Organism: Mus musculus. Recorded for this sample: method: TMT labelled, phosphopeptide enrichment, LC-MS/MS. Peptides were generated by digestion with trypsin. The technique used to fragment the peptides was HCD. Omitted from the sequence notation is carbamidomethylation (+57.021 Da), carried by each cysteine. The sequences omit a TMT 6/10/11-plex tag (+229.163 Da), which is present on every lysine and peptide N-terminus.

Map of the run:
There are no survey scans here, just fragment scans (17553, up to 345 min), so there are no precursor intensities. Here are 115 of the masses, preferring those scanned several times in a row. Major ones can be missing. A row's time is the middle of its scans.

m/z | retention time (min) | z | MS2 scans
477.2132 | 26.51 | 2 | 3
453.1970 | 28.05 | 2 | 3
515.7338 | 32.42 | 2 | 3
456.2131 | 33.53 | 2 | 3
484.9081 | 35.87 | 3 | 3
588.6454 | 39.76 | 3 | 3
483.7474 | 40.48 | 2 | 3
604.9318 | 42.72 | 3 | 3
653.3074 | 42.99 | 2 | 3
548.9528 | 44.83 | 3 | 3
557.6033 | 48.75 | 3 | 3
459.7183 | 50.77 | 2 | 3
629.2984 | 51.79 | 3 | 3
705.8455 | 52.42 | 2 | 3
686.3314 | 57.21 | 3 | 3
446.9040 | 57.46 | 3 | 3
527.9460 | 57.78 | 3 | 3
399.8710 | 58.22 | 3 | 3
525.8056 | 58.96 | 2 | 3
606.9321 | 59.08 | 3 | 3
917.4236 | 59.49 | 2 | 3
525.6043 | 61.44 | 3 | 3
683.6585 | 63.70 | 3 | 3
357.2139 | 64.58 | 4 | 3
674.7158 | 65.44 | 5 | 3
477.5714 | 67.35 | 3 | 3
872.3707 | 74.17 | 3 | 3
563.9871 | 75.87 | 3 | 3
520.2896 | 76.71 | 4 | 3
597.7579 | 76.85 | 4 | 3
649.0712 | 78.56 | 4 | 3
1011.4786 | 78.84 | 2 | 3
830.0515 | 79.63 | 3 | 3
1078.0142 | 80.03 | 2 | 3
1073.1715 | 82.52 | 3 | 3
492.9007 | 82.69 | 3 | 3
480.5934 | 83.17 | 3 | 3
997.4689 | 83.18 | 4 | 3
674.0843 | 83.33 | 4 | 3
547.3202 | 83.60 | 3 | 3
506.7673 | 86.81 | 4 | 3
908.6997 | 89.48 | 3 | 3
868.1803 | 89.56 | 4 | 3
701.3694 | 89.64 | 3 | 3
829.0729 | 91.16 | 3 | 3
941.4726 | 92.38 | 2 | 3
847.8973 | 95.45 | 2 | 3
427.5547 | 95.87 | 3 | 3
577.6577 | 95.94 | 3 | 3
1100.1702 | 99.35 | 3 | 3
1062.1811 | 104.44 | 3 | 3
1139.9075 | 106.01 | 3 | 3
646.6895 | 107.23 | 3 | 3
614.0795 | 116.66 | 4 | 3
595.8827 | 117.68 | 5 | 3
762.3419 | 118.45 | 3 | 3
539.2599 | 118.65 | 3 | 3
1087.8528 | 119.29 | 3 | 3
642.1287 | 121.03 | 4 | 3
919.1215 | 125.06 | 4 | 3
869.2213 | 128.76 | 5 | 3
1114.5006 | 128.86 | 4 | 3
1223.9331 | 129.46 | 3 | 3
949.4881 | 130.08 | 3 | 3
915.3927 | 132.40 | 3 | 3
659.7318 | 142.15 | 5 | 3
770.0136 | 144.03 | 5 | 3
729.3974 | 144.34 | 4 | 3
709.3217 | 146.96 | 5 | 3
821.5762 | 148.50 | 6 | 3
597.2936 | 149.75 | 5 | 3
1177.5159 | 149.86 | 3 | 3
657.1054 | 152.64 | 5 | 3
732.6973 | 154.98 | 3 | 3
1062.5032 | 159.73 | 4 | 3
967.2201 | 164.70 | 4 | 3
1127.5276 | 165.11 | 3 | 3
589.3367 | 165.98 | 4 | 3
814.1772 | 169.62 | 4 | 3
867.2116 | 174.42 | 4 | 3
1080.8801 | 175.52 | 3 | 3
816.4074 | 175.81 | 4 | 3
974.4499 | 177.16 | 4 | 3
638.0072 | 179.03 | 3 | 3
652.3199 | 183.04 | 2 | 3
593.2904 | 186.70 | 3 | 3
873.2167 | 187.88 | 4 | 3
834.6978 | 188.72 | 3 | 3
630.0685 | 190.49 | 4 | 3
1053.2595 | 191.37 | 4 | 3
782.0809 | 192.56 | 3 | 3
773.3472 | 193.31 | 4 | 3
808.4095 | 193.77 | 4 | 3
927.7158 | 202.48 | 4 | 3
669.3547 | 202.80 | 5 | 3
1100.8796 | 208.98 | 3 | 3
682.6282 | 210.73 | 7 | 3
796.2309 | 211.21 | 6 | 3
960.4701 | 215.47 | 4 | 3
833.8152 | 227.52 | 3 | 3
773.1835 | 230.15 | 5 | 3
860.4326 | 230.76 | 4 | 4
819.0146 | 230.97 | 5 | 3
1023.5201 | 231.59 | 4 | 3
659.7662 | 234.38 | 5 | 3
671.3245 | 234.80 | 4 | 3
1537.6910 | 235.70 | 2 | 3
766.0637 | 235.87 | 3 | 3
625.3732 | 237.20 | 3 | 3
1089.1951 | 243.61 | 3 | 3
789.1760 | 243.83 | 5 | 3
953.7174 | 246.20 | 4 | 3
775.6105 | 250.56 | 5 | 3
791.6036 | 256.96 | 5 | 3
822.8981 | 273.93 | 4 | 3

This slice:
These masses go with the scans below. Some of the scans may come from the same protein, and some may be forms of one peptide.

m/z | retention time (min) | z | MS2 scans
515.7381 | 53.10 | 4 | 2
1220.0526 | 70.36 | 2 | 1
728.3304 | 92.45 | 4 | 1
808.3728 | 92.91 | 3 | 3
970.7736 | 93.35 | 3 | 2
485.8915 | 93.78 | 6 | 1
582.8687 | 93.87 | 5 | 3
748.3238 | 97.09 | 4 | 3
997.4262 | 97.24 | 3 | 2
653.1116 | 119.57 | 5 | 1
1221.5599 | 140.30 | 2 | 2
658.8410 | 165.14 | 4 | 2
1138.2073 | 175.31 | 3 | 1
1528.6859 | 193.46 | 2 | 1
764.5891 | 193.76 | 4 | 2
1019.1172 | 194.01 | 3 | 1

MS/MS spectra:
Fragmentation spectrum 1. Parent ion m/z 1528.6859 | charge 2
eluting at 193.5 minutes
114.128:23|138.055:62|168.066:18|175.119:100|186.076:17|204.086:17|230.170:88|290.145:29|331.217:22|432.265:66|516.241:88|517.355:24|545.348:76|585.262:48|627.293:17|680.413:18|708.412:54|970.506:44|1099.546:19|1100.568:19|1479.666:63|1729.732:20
Top hit: TTLYFDEEPELEMESLTDS(+79.97)PEDR at M+1 - firm, 98%
From: Protein piccolo (Pclo, Q9QYX7)
Peak labels:
y1 175.119
y2 290.145
y4 516.241
b1 331.217
b2 432.265
b3 545.348
b4 708.412
b6 970.506
b7 1099.546
y5-H3PO4 585.262
a3 517.355
a4 680.413
whole tag 230.170

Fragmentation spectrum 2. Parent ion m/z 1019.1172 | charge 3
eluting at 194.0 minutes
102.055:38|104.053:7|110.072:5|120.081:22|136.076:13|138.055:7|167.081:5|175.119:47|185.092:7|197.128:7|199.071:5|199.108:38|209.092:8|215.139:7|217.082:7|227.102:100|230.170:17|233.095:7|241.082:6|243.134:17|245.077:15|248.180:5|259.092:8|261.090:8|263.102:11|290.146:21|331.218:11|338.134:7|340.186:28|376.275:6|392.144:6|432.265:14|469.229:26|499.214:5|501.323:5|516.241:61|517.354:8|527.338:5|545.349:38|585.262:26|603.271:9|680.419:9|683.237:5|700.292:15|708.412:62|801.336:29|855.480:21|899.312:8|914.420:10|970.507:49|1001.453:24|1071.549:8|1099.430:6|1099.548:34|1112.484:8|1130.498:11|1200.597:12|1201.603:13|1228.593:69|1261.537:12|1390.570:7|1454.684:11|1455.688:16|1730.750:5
Top hit: TTLYFDEEPELEMESLTDS(+79.97)PEDR - firm, 99%
From: Protein piccolo (Pclo, Q9QYX7)
Peak labels:
y1 175.119
y2 290.146
y4 516.241
y5 683.237
y7 899.312
y9 1099.430
b1 331.218
b2 432.265
b3 545.349
b4 708.412
b5 855.480
b6 970.507
b7 1099.548
b8 1228.593
b10 1454.684
y4-NH3 499.214
y5-H3PO4 585.262
y6-H3PO4 700.292
y8-H3PO4 914.420
y9-H3PO4 1001.453
y10-H3PO4 1130.498
y11-H3PO4 1261.537
y12-H3PO4 1390.570
b3-H2O 527.338
a3 517.354
a4 680.419
a7 1071.549
a8 1200.597
internal TL-H2O 197.128
internal ES-H2O 199.071
internal EP-CO 199.108
internal EP-H2O 209.092
internal TL 215.139
internal ES 217.082
internal EP 227.102
internal EM-CO 233.095
internal EE-H2O 241.082
internal EL 243.134
internal DE 245.077
internal EE 259.092
internal EM 261.090
internal FD 263.102
internal PEL 340.186
internal FDE 392.144
internal EPEL 469.229
immonium E 102.055
immonium M 104.053
immonium F 120.081
immonium Y 136.076
whole tag 230.170
a8 isotope 1201.603
b10 isotope 1455.688

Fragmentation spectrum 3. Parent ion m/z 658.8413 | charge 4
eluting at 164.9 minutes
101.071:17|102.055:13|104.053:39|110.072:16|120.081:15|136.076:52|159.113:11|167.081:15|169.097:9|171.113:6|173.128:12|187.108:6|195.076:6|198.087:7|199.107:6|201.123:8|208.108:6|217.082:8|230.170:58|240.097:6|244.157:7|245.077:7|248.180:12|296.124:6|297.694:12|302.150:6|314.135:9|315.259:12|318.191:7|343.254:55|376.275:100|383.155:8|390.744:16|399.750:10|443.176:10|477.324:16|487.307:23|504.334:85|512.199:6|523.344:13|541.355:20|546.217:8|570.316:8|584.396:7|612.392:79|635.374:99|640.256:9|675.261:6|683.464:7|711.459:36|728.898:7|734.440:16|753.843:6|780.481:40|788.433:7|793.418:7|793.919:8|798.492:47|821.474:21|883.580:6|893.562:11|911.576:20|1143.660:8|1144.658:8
Top hit: LPTAVSLYS(+79.97)PTDEQSVMQK - good, 90%; or LPTAVSLYSPT(+79.97)DEQSVMQK - speculative, 10%
From: Protein piccolo (Pclo, Q9QYX7)
Peak labels under the best match:
y1 376.275
y2 504.334
y3 635.374
y3 2+ 318.191
y4 734.440
y5 821.474
b1 343.254
b3 541.355
b4 612.392
b5 711.459
b6 798.492
b7 911.576
y2-NH3 487.307
y2-NH3 2+ 244.157
b3-H2O 523.344
b6-H2O 780.481
b7-H2O 893.562
b9-H3PO4 1143.660
a1 315.259
a4 584.396
a5 683.464
a7 883.580
internal VS-CO 159.113
internal VS-H2O 169.097
internal AV 171.113
internal SL-CO 173.128
internal VS 187.108
internal PT 199.107
internal SL 201.123
internal TD 217.082
internal DE 245.077
internal PTD-H2O 296.124
internal PTD 314.135
internal PTDE 443.176
immonium Q 101.071
immonium E 102.055
immonium M 104.053
immonium Y 136.076
whole tag 230.170
b9-H3PO4 isotope 1144.658

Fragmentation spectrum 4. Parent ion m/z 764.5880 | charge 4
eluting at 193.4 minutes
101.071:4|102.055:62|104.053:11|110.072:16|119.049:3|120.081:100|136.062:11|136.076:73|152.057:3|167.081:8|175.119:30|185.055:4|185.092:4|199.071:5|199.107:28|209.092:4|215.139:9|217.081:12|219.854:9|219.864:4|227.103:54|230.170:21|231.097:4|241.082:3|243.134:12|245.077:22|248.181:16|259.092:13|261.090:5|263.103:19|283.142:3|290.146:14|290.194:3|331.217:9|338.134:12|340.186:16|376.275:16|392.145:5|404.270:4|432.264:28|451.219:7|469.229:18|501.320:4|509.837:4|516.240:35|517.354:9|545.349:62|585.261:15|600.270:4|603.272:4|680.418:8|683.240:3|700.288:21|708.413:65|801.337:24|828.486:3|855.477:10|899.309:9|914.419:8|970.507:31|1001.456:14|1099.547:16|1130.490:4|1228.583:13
Same neutral mass as scan 2, at another charge. The peaks in common include scan 2's b6, b7, b8, y1, y2, y4, y5 and y7.
Top hit: TTLYFDEEPELEMESLTDS(+79.97)PEDR - firm, 99%
From: Protein piccolo (Pclo, Q9QYX7)
Peak labels:
y1 175.119
y2 290.146
y4 516.240
y5 683.240
y7 899.309
b1 331.217
b2 432.264
b3 545.349
b4 708.413
b5 855.477
b6 970.507
b7 1099.547
b8 1228.583
y5-H3PO4 585.261
y6-H3PO4 700.288
y8-H3PO4 914.419
y9-H3PO4 1001.456
y10-H3PO4 1130.490
a2 404.270
a3 517.354
a4 680.418
internal ES-H2O 199.071
internal EP-CO 199.107
internal EP-H2O 209.092
internal TL 215.139
internal ES 217.081
internal EP 227.103
internal EE-CO 231.097
internal EE-H2O 241.082
internal EL 243.134
internal DE 245.077
internal EE 259.092
internal EM 261.090
internal FD 263.103
internal PEL 340.186
internal FDE 392.145
internal EPEL 469.229
internal PELEM 600.270
immonium E 102.055
immonium M 104.053
immonium F 120.081
immonium Y 136.076
whole tag 230.170

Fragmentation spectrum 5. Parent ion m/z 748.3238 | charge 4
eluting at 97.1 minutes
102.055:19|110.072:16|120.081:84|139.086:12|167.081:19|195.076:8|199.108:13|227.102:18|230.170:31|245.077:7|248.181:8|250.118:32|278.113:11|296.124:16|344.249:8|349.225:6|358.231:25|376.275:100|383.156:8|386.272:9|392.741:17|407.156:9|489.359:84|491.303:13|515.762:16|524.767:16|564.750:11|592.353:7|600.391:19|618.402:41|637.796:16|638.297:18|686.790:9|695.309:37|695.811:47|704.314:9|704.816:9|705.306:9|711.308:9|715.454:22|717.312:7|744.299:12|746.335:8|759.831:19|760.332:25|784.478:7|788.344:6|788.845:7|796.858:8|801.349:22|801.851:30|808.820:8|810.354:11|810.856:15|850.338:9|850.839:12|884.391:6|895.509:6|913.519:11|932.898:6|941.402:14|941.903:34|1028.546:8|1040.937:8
Top hit: RHS(+79.97)WHDEDDETFDES(+79.97)PELK - firm, 99%
From: Protein piccolo (Pclo, Q9QYX7)
Peak labels:
y1 376.275
y2 489.359
y3 618.402
y4 715.454
y4 2+ 358.231
b1 386.272
b6 2+ 564.750
b8 2+ 686.790
b9 2+ 744.299
b10 2+ 808.820
y3-H2O 600.391
y4-H2O 2+ 349.225
y5-H3PO4 784.478
y5-H3PO4 2+ 392.741
y6-H3PO4 913.519
y7-H3PO4 1028.546
y11-NH3 2+ 801.349
b3-H3PO4 592.353
b6-H3PO4 2+ 515.762
b8-H3PO4 2+ 637.796
b9-H3PO4 2+ 695.309
b10-H3PO4 2+ 759.831
b11-H3PO4 2+ 810.354
b11-H2O 2+ 850.338
b13-H3PO4 2+ 941.402
internal PE-CO 199.108
internal PE 227.102
internal DE 245.077
immonium E 102.055
immonium H 110.072
immonium F 120.081
whole tag 230.170
b8-H3PO4 2+ isotope 638.297
b9-H3PO4 2+ isotope 695.811
b10-H3PO4 2+ isotope 760.332
y11-NH3 2+ isotope 801.851
b11-H3PO4 2+ isotope 810.856
b11-H2O 2+ isotope 850.839

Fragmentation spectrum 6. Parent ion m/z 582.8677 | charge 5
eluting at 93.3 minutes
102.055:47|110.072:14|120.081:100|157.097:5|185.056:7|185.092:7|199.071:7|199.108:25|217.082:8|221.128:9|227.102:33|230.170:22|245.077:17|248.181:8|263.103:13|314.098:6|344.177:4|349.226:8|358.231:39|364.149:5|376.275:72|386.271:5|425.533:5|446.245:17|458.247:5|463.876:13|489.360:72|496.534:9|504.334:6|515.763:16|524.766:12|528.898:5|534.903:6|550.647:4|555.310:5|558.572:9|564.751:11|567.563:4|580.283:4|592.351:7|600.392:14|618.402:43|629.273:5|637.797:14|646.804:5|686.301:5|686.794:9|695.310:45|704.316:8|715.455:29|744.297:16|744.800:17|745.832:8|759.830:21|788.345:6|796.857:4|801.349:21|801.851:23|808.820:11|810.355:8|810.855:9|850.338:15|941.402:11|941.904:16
Against scan 5, the neutral mass is about 79.96 Da lighter. Recurring here: scan 5's b6 2+, b9 2+, b10 2+, y1, y2, y3, y4 and y4 2+.
Top hit: RHS(+79.97)WHDEDDETFDESPELK - firm, 99%
From: Protein piccolo (Pclo, Q9QYX7)
Peak labels:
y1 376.275
y2 489.360
y3 618.402
y4 715.455
y4 2+ 358.231
b1 386.271
b6 2+ 564.751
b7 2+ 629.273
b9 2+ 744.297
b9 3+ 496.534
b10 2+ 808.820
y3-H2O 600.392
y4-H2O 2+ 349.226
b3-H3PO4 592.351
b5-H3PO4 2+ 458.247
b6-H3PO4 2+ 515.763
b7-H3PO4 2+ 580.283
b8-H3PO4 2+ 637.797
b9-H3PO4 2+ 695.310
b10-H3PO4 2+ 759.830
b11-H3PO4 2+ 810.355
b11-H2O 2+ 850.338
b13-H3PO4 2+ 941.402
internal SP-CO 157.097
internal SP 185.092
internal ES-H2O 199.071
internal PE-CO 199.108
internal ES 217.082
internal PE 227.102
internal DE 245.077
internal FD 263.103
internal TFD 364.149
immonium E 102.055
immonium H 110.072
immonium F 120.081
whole tag 230.170
b9 2+ isotope 744.800
b11-H3PO4 2+ isotope 810.855
b13-H3PO4 2+ isotope 941.904

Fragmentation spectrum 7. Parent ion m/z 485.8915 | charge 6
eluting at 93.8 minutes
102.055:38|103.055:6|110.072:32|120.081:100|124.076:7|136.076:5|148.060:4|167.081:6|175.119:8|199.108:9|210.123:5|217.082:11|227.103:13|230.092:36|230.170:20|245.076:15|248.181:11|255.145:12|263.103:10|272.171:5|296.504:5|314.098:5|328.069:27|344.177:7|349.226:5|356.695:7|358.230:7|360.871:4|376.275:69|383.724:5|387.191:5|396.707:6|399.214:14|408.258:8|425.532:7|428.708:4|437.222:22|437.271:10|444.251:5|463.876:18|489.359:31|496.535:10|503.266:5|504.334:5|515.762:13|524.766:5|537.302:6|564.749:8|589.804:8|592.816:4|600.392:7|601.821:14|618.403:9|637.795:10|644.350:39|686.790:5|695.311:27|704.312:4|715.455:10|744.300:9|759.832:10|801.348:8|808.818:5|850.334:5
The same neutral mass as scan 6, in a different charge state and at about the same time. Recurring here: that scan's b9 2+, b9 3+, b10 2+, y1, y2, y3, y4 and y4 2+.
Top hit: RHS(+79.97)WHDEDDETFDESPELK - good, 90%
From: Protein piccolo (Pclo, Q9QYX7)
Peak labels:
y1 376.275
y2 489.359
y3 618.403
y4 715.455
y4 2+ 358.230
b6 2+ 564.749
b8 2+ 686.790
b9 2+ 744.300
b9 3+ 496.535
b10 2+ 808.818
y3-H2O 600.392
y4-H2O 2+ 349.226
b6-H3PO4 2+ 515.762
b8-H3PO4 2+ 637.795
b9-H3PO4 2+ 695.311
b10-H3PO4 2+ 759.832
b11-H2O 2+ 850.334
internal PE-CO 199.108
internal ES 217.082
internal PE 227.103
internal DE 245.076
internal FD 263.103
immonium E 102.055
immonium H 110.072
immonium F 120.081
whole tag 230.170

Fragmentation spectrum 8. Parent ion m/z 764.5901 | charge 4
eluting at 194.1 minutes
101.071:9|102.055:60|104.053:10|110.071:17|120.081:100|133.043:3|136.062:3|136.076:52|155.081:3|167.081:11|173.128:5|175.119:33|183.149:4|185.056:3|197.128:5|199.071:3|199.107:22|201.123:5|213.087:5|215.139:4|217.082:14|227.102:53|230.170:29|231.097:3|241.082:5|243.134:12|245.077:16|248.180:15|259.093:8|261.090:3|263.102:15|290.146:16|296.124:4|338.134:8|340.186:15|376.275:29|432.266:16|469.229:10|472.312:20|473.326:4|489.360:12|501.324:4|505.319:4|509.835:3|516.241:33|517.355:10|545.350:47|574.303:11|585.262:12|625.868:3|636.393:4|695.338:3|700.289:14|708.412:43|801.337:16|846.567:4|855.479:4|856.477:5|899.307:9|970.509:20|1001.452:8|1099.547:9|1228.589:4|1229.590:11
Same neutral mass as scan 2, in a different charge state and at about the same time. Recurring here: that scan's b5, b6, b7, b8, y1, y2, y4 and y7.
Top hit: TTLYFDEEPELEMESLTDS(+79.97)PEDR - firm, 99%
From: Protein piccolo (Pclo, Q9QYX7)
Peak labels:
y1 175.119
y2 290.146
y4 516.241
y7 899.307
b2 432.266
b3 545.350
b4 708.412
b5 855.479
b6 970.509
b7 1099.547
b8 1228.589
y5-H3PO4 585.262
y6-H3PO4 700.289
y9-H3PO4 1001.452
a3 517.355
internal SL-CO 173.128
internal TL-H2O 197.128
internal ES-H2O 199.071
internal EP-CO 199.107
internal SL 201.123
internal TL 215.139
internal ES 217.082
internal EP 227.102
internal EE-CO 231.097
internal EE-H2O 241.082
internal EL 243.134
internal DE 245.077
internal EE 259.093
internal EM 261.090
internal FD 263.102
internal PEL 340.186
internal EPEL 469.229
immonium E 102.055
immonium M 104.053
immonium F 120.081
immonium Y 136.076
whole tag 230.170

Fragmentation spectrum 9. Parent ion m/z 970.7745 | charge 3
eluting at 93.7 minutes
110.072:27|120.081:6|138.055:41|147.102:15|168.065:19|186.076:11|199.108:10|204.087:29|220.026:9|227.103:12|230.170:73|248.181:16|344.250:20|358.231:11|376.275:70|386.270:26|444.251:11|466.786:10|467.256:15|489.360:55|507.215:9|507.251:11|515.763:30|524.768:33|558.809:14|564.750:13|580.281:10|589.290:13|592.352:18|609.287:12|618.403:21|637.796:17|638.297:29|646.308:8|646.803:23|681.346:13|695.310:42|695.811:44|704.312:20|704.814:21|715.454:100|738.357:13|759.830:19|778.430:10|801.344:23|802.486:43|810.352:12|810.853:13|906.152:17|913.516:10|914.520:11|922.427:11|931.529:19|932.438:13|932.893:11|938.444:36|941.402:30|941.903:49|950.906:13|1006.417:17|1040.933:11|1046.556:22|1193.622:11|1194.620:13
Same neutral mass as scan 6, in a different charge state and at about the same time. Shared peaks include scan 6's b1, b6 2+, y1, y2, y3, y4 and y4 2+.
Top hit: RHS(+79.97)WHDEDDETFDESPELK - firm, 98%
From: Protein piccolo (Pclo, Q9QYX7)
Peak labels:
y1 376.275
y2 489.360
y3 618.403
y4 715.454
y4 2+ 358.231
y5 802.486
y6 931.529
y7 1046.556
y8 1193.622
b1 386.270
b6 2+ 564.750
y6-H2O 913.516
b3-H3PO4 592.352
b4-H3PO4 778.430
b6-H3PO4 2+ 515.763
b7-H3PO4 2+ 580.281
b8-H3PO4 2+ 637.796
b9-H3PO4 2+ 695.310
b10-H3PO4 2+ 759.830
b11-H3PO4 2+ 810.352
b13-H3PO4 2+ 941.402
internal PE-CO 199.108
internal PE 227.103
immonium H 110.072
immonium F 120.081
whole tag 230.170
b9-H3PO4 2+ isotope 695.811
b11-H3PO4 2+ isotope 810.853
y6-H2O isotope 914.520
b13-H3PO4 2+ isotope 941.903
y8 isotope 1194.620

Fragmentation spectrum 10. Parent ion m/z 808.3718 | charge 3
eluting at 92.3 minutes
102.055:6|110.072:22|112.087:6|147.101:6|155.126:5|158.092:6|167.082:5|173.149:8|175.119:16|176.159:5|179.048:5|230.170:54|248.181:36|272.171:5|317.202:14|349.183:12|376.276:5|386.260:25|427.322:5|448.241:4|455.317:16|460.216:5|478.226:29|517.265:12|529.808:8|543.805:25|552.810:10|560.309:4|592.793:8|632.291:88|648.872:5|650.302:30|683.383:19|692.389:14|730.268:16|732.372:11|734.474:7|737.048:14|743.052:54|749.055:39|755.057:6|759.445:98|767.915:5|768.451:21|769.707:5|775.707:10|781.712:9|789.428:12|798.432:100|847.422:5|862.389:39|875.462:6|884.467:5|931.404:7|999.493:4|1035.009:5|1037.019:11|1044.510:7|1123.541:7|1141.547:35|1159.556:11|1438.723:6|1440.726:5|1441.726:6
Top hit: SMS(+79.97)DPKPLS(+79.97)PTADESSR - firm, 99%
From: Protein piccolo (Pclo, Q9QYX7)
Peak labels:
y1 175.119
y3 349.183
y4 478.226
y8 862.389
y13 2+ 847.422
b1 317.202
b2 448.241
b4 730.268
b6 2+ 592.793
y1-NH3 158.092
y4-H2O 460.216
y9-H3PO4 931.404
y11-H3PO4 1141.547
y13-H3PO4 2+ 798.432
b3-H3PO4 517.265
b4-H3PO4 632.291
b6-H3PO4 2+ 543.805
b8-H3PO4 2+ 648.872
b9-H3PO4 2+ 732.372
precursor-H3PO4 3+ 775.707
internal PK-CO 427.322
internal PK 455.317
immonium E 102.055
immonium R-NH3 112.087
whole tag 230.170

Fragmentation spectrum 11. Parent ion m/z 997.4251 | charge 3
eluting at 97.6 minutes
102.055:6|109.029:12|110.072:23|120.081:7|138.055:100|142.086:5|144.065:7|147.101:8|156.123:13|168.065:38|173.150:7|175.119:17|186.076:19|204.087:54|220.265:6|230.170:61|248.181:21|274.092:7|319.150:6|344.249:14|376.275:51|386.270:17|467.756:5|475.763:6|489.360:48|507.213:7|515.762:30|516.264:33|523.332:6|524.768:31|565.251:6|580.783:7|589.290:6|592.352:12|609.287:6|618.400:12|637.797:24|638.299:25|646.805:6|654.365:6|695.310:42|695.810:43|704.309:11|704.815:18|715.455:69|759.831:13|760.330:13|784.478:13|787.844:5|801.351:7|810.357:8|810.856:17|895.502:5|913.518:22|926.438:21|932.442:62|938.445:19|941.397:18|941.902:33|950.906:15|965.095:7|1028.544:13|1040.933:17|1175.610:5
The same neutral mass as scan 5, in a different charge state and at about the same time. Shared peaks include scan 5's b1, y1, y2, y3 and y4.
Top hit: RHS(+79.97)WHDEDDETFDES(+79.97)PELK - good, 90%; or RHSWHDEDDET(+79.97)FDES(+79.97)PELK - speculative, 5%
From: Protein piccolo (Pclo, Q9QYX7)
Peak labels under the best match:
y1 376.275
y2 489.360
y3 618.400
y4 715.455
b1 386.270
b2 523.332
y5-H3PO4 784.478
y6-H3PO4 913.518
y7-H3PO4 1028.544
y8-H3PO4 1175.610
y11-NH3 2+ 801.351
b3-H3PO4 592.352
b6-H3PO4 2+ 515.762
b8-H3PO4 2+ 637.797
b9-H3PO4 2+ 695.310
b10-H3PO4 2+ 759.831
b11-H3PO4 2+ 810.357
b13-H3PO4 2+ 941.397
immonium E 102.055
immonium H 110.072
immonium F 120.081
whole tag 230.170
b6-H3PO4 2+ isotope 516.264
b8-H3PO4 2+ isotope 638.299
b9-H3PO4 2+ isotope 695.810
b10-H3PO4 2+ isotope 760.330
b13-H3PO4 2+ isotope 941.902

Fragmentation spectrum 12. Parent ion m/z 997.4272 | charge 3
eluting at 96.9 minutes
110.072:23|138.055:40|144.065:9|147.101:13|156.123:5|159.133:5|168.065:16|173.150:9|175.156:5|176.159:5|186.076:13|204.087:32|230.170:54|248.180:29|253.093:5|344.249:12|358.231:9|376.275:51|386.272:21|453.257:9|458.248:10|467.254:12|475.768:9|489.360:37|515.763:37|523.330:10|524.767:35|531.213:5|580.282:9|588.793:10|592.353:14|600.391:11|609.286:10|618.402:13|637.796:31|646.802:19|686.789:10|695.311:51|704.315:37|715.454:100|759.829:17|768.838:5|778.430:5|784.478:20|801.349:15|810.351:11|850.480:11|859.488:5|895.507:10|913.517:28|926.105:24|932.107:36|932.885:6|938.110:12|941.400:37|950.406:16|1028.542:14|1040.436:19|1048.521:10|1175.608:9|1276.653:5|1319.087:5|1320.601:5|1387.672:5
The same precursor as scan 11. Recurring here: that scan's b1, b2, y1, y2, y3 and y4.
Top hit: RHS(+79.97)WHDEDDETFDES(+79.97)PELK - good, 95%
From: Protein piccolo (Pclo, Q9QYX7)
Peak labels:
y1 376.275
y2 489.360
y3 618.402
y4 715.454
y4 2+ 358.231
b1 386.272
b2 523.330
b8 2+ 686.789
b12 2+ 932.885
y3-H2O 600.391
y5-H3PO4 784.478
y6-H3PO4 913.517
y7-H3PO4 1028.542
y8-H3PO4 1175.608
y9-H3PO4 1276.653
y11-NH3 2+ 801.349
b3-H3PO4 592.353
b4-H3PO4 778.430
b5-H3PO4 2+ 458.248
b6-H3PO4 2+ 515.763
b7-H3PO4 2+ 580.282
b8-H3PO4 2+ 637.796
b9-H3PO4 2+ 695.311
b10-H3PO4 2+ 759.829
b11-H3PO4 2+ 810.351
b13-H3PO4 2+ 941.400
internal HD 253.093
immonium H 110.072
whole tag 230.170

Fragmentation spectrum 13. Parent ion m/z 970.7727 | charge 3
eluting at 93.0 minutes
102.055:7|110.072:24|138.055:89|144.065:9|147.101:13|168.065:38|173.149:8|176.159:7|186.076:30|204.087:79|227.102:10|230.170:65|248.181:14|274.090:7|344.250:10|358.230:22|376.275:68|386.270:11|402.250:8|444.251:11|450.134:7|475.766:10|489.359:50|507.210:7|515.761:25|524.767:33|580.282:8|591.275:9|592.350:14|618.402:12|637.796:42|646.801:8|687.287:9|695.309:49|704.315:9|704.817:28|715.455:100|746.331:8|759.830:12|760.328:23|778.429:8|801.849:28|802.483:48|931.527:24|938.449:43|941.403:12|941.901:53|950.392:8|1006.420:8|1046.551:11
Same precursor as scan 9. Shared peaks include scan 9's y1, y2, y3, y4, y4 2+, y5, y6 and y7.
Top hit: RHS(+79.97)WHDEDDETFDESPELK - firm, 99%
From: Protein piccolo (Pclo, Q9QYX7)
Peak labels:
y1 376.275
y2 489.359
y3 618.402
y4 715.455
y4 2+ 358.230
y5 802.483
y6 931.527
y7 1046.551
b1 386.270
b3-H3PO4 592.350
b4-H3PO4 778.429
b6-H3PO4 2+ 515.761
b7-H3PO4 2+ 580.282
b8-H3PO4 2+ 637.796
b9-H3PO4 2+ 695.309
b10-H3PO4 2+ 759.830
b13-H3PO4 2+ 941.403
internal PE 227.102
immonium E 102.055
immonium H 110.072
whole tag 230.170

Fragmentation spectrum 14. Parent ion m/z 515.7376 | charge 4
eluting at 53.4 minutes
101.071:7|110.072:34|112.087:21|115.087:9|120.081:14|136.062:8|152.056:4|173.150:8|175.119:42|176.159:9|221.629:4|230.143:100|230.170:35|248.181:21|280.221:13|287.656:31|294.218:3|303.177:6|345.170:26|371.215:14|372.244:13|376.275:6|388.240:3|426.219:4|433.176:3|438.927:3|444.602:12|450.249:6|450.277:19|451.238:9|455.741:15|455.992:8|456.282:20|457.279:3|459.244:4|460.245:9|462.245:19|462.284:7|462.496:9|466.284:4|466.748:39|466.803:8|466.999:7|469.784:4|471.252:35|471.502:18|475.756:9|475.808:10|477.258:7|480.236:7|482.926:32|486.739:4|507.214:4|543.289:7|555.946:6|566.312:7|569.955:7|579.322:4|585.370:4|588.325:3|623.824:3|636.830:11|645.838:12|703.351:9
Top hit: KSS(+79.97)TS(+79.97)FDDDAGRR - speculative, 30%; or KS(+79.97)STS(+79.97)FDDDAGRR - speculative, 20%; or KSS(+79.97)T(+79.97)SFDDDAGRR - speculative, 20%; or KS(+79.97)ST(+79.97)SFDDDAGRR - speculative, 15%; or other - speculative, 15%
From: Protein piccolo (Pclo, Q9QYX7)
Peak labels under the best match:
y1 175.119
y3 388.240
y4 2+ 230.143
y5 2+ 287.656
y6 2+ 345.170
b1 2+ 294.218
y3-NH3 371.215
y4-NH3 2+ 221.629
b3-H3PO4 2+ 372.244
immonium R-NH3 112.087
immonium F 120.081
whole tag 230.170

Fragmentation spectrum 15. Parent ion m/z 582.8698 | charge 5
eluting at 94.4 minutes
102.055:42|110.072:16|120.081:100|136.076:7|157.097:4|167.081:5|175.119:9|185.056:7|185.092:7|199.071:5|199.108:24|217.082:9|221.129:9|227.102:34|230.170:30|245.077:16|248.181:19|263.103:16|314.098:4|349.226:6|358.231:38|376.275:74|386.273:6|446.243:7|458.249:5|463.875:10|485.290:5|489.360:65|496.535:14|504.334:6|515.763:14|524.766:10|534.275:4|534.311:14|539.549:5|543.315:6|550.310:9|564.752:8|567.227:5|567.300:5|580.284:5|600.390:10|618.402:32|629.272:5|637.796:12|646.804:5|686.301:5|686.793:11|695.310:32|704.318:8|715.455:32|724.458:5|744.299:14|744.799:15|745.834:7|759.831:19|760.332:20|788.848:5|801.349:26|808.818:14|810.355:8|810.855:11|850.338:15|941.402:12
The same neutral mass as scan 7, in a different charge state. The peaks in common include scan 7's b9 2+, b9 3+, b10 2+, y1, y2, y3, y4 and y4 2+.
Top hit: RHS(+79.97)WHDEDDETFDESPELK - firm, 99%
From: Protein piccolo (Pclo, Q9QYX7)
Peak labels:
y1 376.275
y2 489.360
y3 618.402
y4 715.455
y4 2+ 358.231
b1 386.273
b6 2+ 564.752
b7 2+ 629.272
b9 2+ 744.299
b9 3+ 496.535
b10 2+ 808.818
b10 3+ 539.549
y3-H2O 600.390
y4-H2O 2+ 349.226
b5-H3PO4 2+ 458.249
b6-H3PO4 2+ 515.763
b7-H3PO4 2+ 580.284
b8-H3PO4 2+ 637.796
b9-H3PO4 2+ 695.310
b10-H3PO4 2+ 759.831
b11-H3PO4 2+ 810.355
b11-H2O 2+ 850.338
b13-H3PO4 2+ 941.402
internal SP-CO 157.097
internal SP-H2O 167.081
internal SP 185.092
internal ES-H2O 199.071
internal PE-CO 199.108
internal ES 217.082
internal PE 227.102
internal DE 245.077
internal FD 263.103
immonium E 102.055
immonium H 110.072
immonium F 120.081
whole tag 230.170
b9 2+ isotope 744.799
b10-H3PO4 2+ isotope 760.332
b11-H3PO4 2+ isotope 810.855

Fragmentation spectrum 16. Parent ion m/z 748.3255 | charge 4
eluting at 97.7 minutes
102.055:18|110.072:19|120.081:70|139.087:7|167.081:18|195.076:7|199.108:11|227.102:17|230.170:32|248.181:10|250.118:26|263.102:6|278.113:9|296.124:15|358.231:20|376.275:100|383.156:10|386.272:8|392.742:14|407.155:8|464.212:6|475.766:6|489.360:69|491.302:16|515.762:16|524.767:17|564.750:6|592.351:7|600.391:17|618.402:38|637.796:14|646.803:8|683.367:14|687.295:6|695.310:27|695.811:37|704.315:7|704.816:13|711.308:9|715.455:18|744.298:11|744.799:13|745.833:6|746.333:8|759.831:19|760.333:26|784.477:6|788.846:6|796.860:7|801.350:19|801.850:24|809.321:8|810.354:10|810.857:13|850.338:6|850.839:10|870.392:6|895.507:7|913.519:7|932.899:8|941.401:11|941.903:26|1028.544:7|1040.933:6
Same precursor as scan 5. The peaks in common include scan 5's b1, b6 2+, b9 2+, y1, y2, y3, y4 and y4 2+.
Top hit: RHS(+79.97)WHDEDDETFDES(+79.97)PELK - firm, 99%
From: Protein piccolo (Pclo, Q9QYX7)
Peak labels:
y1 376.275
y2 489.360
y3 618.402
y4 715.455
y4 2+ 358.231
b1 386.272
b6 2+ 564.750
b9 2+ 744.298
y3-H2O 600.391
y5-H3PO4 784.477
y5-H3PO4 2+ 392.742
y6-H3PO4 913.519
y7-H3PO4 1028.544
y11-NH3 2+ 801.350
b3-H3PO4 592.351
b6-H3PO4 2+ 515.762
b8-H3PO4 2+ 637.796
b9-H3PO4 2+ 695.310
b10-H3PO4 2+ 759.831
b11-H3PO4 2+ 810.354
b11-H2O 2+ 850.338
b13-H3PO4 2+ 941.401
internal PE-CO 199.108
internal PE 227.102
internal FD 263.102
immonium E 102.055
immonium H 110.072
immonium F 120.081
whole tag 230.170
b9-H3PO4 2+ isotope 695.811
b9 2+ isotope 744.799
b10-H3PO4 2+ isotope 760.333
y11-NH3 2+ isotope 801.850
b11-H3PO4 2+ isotope 810.857
b11-H2O 2+ isotope 850.839

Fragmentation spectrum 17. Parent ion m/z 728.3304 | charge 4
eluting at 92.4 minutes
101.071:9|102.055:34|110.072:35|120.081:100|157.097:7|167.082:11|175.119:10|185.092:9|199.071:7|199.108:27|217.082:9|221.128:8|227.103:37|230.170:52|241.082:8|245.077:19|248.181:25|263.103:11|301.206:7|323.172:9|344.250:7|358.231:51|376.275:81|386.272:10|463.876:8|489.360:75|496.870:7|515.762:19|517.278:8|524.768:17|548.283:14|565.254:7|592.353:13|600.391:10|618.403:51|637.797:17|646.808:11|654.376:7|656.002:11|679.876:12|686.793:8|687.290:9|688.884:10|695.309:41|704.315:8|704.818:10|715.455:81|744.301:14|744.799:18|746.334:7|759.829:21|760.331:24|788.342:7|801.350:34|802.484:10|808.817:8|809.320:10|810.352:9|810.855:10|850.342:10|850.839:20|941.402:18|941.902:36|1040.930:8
The same neutral mass as scan 13, in a different charge state. The peaks in common include scan 13's b1, y1, y2, y3, y4, y4 2+ and y5.
Top hit: RHS(+79.97)WHDEDDETFDESPELK - firm, 99%
From: Protein piccolo (Pclo, Q9QYX7)
Peak labels:
y1 376.275
y2 489.360
y3 618.403
y4 715.455
y4 2+ 358.231
y5 802.484
b1 386.272
b9 2+ 744.301
b10 2+ 808.817
y3-H2O 600.391
b3-H3PO4 592.353
b6-H3PO4 2+ 515.762
b8-H3PO4 2+ 637.797
b9-H3PO4 2+ 695.309
b10-H3PO4 2+ 759.829
b11-H3PO4 2+ 810.352
b11-H2O 2+ 850.342
b11-NH3 2+ 850.839
b13-H3PO4 2+ 941.402
internal SP-CO 157.097
internal SP-H2O 167.082
internal SP 185.092
internal ES-H2O 199.071
internal PE-CO 199.108
internal ES 217.082
internal PE 227.103
internal DE 245.077
internal FD 263.103
immonium E 102.055
immonium H 110.072
immonium F 120.081
whole tag 230.170
b9 2+ isotope 744.799
b10-H3PO4 2+ isotope 760.331
b10 2+ isotope 809.320
b11-H3PO4 2+ isotope 810.855
b13-H3PO4 2+ isotope 941.902

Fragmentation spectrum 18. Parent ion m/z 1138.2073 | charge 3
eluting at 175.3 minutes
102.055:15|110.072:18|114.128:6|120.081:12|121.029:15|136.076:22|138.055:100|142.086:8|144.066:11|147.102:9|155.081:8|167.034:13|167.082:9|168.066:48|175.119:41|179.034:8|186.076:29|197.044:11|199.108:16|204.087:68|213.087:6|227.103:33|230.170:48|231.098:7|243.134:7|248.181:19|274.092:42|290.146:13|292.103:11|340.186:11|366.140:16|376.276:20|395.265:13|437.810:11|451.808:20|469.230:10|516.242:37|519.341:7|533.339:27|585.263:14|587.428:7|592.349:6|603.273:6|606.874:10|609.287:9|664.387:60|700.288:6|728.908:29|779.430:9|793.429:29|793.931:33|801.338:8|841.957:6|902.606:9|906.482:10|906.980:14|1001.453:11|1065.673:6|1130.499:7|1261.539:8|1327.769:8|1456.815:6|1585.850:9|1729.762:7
Against scan 8, this peptide measures about 357.27 Da heavier. Shared peaks include that scan's y1, y2 and y4. Shifted by that mass: scan 8's b3 to 902.606 (b4 here), b4 to 1065.673 (b5 here), b6 to 1327.769 (b7 here), b7 to 1456.815 (b8 here), b8 to 1585.850 (b9 here).
Top hit: KTTLYFDEEPELEMESLTDS(+79.97)PEDR - good, 90%; or KTTLYFDEEPELEMES(+79.97)LTDSPEDR - speculative, 5%
From: Protein piccolo (Pclo, Q9QYX7)
Peak labels under the best match:
y1 175.119
y2 290.146
y4 516.242
b1 587.428
b3 2+ 395.265
b4 902.606
b4 2+ 451.808
b5 1065.673
b5 2+ 533.339
b6 2+ 606.874
b7 1327.769
b7 2+ 664.387
b8 1456.815
b8 2+ 728.908
b9 1585.850
b9 2+ 793.429
b10 2+ 841.957
b11 2+ 906.482
y5-H3PO4 585.263
y6-H3PO4 700.288
y9-H3PO4 1001.453
y10-H3PO4 1130.499
y11-H3PO4 1261.539
y15-H3PO4 1729.762
internal PEL 340.186
internal EPEL 469.230
immonium E 102.055
immonium F 120.081
immonium Y 136.076
whole tag 230.170
b9 2+ isotope 793.931
b11 2+ isotope 906.980

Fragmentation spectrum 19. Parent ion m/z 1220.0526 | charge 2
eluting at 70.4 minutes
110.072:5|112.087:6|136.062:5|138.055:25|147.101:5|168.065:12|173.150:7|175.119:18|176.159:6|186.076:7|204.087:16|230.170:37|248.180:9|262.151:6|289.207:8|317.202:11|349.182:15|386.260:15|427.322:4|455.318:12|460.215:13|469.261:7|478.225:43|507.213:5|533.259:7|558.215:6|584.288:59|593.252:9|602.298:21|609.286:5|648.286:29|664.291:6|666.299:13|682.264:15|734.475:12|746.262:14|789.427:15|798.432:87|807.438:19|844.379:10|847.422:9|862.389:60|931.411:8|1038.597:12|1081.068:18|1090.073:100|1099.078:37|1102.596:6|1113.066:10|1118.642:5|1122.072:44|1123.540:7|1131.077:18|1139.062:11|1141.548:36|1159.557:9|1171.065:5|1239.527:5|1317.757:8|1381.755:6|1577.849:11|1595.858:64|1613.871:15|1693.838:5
Compared with scan 10, this peptide measures about 16.00 Da heavier. Shared peaks include that scan's b1, y1, y3, y4, y8 and y13 2+. Moved by the same mass: that scan's b4 to 746.262.
Top hit: SM(+15.99)S(+79.97)DPKPLS(+79.97)PTADESSR - good, 90%; or S(+79.97)M(+15.99)SDPKPLS(+79.97)PTADESSR - speculative, 5%
From: Protein piccolo (Pclo, Q9QYX7)
Peak labels under the best match:
y1 175.119
y2 262.151
y3 349.182
y4 478.225
y5 593.252
y6 664.291
y8 862.389
y11 1239.527
y13 1693.838
y13 2+ 847.422
b1 317.202
b4 746.262
y4-H2O 460.215
y8-H2O 844.379
y9-H3PO4 931.411
y11-H3PO4 1141.548
y13-H3PO4 1595.858
y13-H3PO4 2+ 798.432
b3-H3PO4 533.259
b4-H3PO4 648.286
b4-CH4SO 682.264
b6-H3PO4 1102.596
a1 289.207
precursor-H3PO4 2+ 1171.065
internal PK-CO 427.322
internal PK 455.318
immonium R-NH3 112.087
whole tag 230.170

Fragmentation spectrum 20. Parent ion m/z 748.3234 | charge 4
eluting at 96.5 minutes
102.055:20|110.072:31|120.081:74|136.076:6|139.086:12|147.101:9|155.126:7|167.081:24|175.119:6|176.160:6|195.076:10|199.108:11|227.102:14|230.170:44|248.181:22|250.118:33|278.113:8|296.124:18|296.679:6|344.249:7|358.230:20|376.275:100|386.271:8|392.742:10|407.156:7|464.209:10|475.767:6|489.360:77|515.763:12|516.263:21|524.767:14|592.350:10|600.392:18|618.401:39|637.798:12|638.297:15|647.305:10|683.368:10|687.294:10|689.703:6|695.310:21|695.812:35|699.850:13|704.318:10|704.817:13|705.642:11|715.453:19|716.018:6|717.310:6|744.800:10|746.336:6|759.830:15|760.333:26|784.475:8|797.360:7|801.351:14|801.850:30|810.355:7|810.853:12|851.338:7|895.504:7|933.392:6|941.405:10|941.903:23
Same precursor as scan 5. The peaks in common include scan 5's b1, y1, y2, y3, y4 and y4 2+.
Top hit: RHS(+79.97)WHDEDDETFDES(+79.97)PELK - firm, 99%
From: Protein piccolo (Pclo, Q9QYX7)
Peak labels:
y1 376.275
y2 489.360
y3 618.401
y4 715.453
y4 2+ 358.230
b1 386.271
y3-H2O 600.392
y5-H3PO4 784.475
y5-H3PO4 2+ 392.742
y11-NH3 2+ 801.351
b3-H3PO4 592.350
b3-H3PO4 2+ 296.679
b6-H3PO4 2+ 515.763
b8-H3PO4 2+ 637.798
b9-H3PO4 2+ 695.310
b10-H3PO4 2+ 759.830
b11-H3PO4 2+ 810.355
b13-H3PO4 2+ 941.405
internal PE-CO 199.108
internal PE 227.102
immonium E 102.055
immonium H 110.072
immonium F 120.081
whole tag 230.170
b8-H3PO4 2+ isotope 638.297
b9-H3PO4 2+ isotope 695.812
b10-H3PO4 2+ isotope 760.333
b11-H3PO4 2+ isotope 810.853

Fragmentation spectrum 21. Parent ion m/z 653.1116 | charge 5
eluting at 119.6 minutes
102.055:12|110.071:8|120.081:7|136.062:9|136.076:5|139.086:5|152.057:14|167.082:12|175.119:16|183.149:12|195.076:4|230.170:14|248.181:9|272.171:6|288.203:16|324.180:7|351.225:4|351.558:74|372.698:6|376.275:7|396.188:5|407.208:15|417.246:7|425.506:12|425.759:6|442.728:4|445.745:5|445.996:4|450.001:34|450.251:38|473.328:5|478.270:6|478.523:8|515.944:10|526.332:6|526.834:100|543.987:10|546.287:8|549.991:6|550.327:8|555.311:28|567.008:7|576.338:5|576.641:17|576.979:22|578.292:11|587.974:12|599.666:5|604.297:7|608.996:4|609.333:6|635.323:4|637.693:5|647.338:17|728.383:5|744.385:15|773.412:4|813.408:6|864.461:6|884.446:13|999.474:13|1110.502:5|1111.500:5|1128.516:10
Top hit: ERPKT(+79.97)PPSNLS(+79.97)PIEDAS(+79.97)PTEELR - good, 95%
From: Protein piccolo (Pclo, Q9QYX7)
Peak labels:
y1 175.119
y2 288.203
y3 417.246
y4 546.287
y5 647.338
y6 744.385
y6 2+ 372.698
b9 2+ 773.412
b9 3+ 515.944
y7-H3PO4 813.408
y7-H3PO4 2+ 407.208
y8-H3PO4 884.446
y8-H3PO4 2+ 442.728
y9-H3PO4 999.474
y10-H3PO4 1128.516
b5-H3PO4 2+ 526.834
b11-H3PO4 2+ 864.461
internal PPSN 396.188
immonium E 102.055
whole tag 230.170

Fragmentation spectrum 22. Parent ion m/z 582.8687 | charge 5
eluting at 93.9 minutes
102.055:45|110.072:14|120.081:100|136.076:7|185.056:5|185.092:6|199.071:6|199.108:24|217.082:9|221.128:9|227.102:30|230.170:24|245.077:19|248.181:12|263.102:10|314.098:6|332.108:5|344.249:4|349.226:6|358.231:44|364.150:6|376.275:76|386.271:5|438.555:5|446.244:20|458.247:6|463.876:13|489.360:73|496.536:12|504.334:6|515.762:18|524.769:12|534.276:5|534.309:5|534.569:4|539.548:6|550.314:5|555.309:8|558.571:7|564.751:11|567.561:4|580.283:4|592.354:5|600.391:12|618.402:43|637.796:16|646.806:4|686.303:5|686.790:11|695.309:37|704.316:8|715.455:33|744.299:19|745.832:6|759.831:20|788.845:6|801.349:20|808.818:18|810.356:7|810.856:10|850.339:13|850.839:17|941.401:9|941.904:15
Same neutral mass as scan 7, in a different charge state and at about the same time. The peaks in common include scan 7's b9 2+, b9 3+, b10 2+, y1, y2, y3, y4 and y4 2+.
Top hit: RHS(+79.97)WHDEDDETFDESPELK - firm, 99%
From: Protein piccolo (Pclo, Q9QYX7)
Peak labels:
y1 376.275
y2 489.360
y3 618.402
y4 715.455
y4 2+ 358.231
b1 386.271
b6 2+ 564.751
b8 2+ 686.790
b9 2+ 744.299
b9 3+ 496.536
b10 2+ 808.818
b10 3+ 539.548
y3-H2O 600.391
y4-H2O 2+ 349.226
b3-H3PO4 592.354
b5-H3PO4 2+ 458.247
b6-H3PO4 2+ 515.762
b7-H3PO4 2+ 580.283
b8-H3PO4 2+ 637.796
b9-H3PO4 2+ 695.309
b10-H3PO4 2+ 759.831
b11-H3PO4 2+ 810.356
b11-H2O 2+ 850.339
b13-H3PO4 2+ 941.401
internal SP 185.092
internal ES-H2O 199.071
internal PE-CO 199.108
internal ES 217.082
internal PE 227.102
internal DE 245.077
internal FD 263.102
internal DES-H2O 314.098
internal DES 332.108
internal TFD 364.150
immonium E 102.055
immonium H 110.072
immonium F 120.081
whole tag 230.170
b11-H3PO4 2+ isotope 810.856
b11-H2O 2+ isotope 850.839
b13-H3PO4 2+ isotope 941.904

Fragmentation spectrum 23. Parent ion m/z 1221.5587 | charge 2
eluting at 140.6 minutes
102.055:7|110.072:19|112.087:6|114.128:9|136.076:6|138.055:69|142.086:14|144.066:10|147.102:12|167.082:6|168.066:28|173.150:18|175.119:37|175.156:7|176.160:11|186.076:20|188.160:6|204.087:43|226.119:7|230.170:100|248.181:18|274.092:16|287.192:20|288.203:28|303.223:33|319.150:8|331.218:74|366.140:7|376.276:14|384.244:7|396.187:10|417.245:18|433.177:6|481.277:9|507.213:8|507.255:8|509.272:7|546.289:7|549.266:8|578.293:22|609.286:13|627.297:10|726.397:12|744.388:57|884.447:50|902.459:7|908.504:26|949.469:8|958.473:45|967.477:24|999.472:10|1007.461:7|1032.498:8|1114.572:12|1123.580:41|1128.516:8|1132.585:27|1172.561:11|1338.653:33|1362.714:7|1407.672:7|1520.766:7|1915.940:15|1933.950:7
Against scan 21, this peptide measures about 819.42 Da lighter. Recurring here: that scan's y1, y2, y3, y4 and y6.
Top hit: TPPSNLS(+79.97)PIEDAS(+79.97)PTEELR - firm, 98%
From: Protein piccolo (Pclo, Q9QYX7) (or a close relative)
Peak labels:
y1 175.119
y2 288.203
y3 417.245
y4 546.289
y6 744.388
b1 331.218
b5 726.397
y8-H3PO4 884.447
y9-H3PO4 999.472
y10-H3PO4 1128.516
y12-H3PO4 1338.653
y18-H3PO4 2+ 1007.461
b7-H3PO4 908.504
b11-H3PO4 1362.714
a1 303.223
precursor-H3PO4 2+ 1172.561
internal PPSN 396.187
internal PPSNL 509.272
immonium E 102.055
immonium R-NH3 112.087
whole tag 230.170

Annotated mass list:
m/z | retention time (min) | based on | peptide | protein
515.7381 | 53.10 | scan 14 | KSS(+79.97)TS(+79.97)FDDDAGRR (site uncertain) | Pclo
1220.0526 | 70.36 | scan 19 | SM(+15.99)S(+79.97)DPKPLS(+79.97)PTADESSR (site uncertain) | Pclo
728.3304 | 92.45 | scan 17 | RHS(+79.97)WHDEDDETFDESPELK | Pclo
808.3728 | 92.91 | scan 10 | SMS(+79.97)DPKPLS(+79.97)PTADESSR | Pclo
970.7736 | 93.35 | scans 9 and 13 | RHS(+79.97)WHDEDDETFDESPELK | Pclo
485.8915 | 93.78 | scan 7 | RHS(+79.97)WHDEDDETFDESPELK | Pclo
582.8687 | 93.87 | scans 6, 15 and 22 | RHS(+79.97)WHDEDDETFDESPELK | Pclo
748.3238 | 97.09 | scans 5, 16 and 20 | RHS(+79.97)WHDEDDETFDES(+79.97)PELK | Pclo
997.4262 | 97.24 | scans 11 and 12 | RHS(+79.97)WHDEDDETFDES(+79.97)PELK | Pclo
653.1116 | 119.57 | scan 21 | ERPKT(+79.97)PPSNLS(+79.97)PIEDAS(+79.97)PTEELR | Pclo
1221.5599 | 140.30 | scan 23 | TPPSNLS(+79.97)PIEDAS(+79.97)PTEELR | Pclo (or a close relative)
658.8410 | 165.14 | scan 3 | LPTAVSLYS(+79.97)PTDEQSVMQK (site uncertain) | Pclo
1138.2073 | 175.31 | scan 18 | KTTLYFDEEPELEMESLTDS(+79.97)PEDR (site uncertain) | Pclo
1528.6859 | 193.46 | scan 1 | TTLYFDEEPELEMESLTDS(+79.97)PEDR at M+1 | Pclo
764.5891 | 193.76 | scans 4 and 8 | TTLYFDEEPELEMESLTDS(+79.97)PEDR | Pclo
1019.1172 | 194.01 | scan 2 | TTLYFDEEPELEMESLTDS(+79.97)PEDR | Pclo

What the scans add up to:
- Scans 1, 2, 3, 4, 5, 6, 7, 8, 9, 10, 11, 12, 13, 14, 15, 16, 17, 18, 19, 20, 21, 22 and 23: 8 peptides of Protein piccolo (Pclo, Q9QYX7). These scans cover residues 1549-1579, 1623-1646, 1756-1778, 1821-1839 and 3608-3624 of its 5068 residues. 1 of the peptides could also come from a close relative.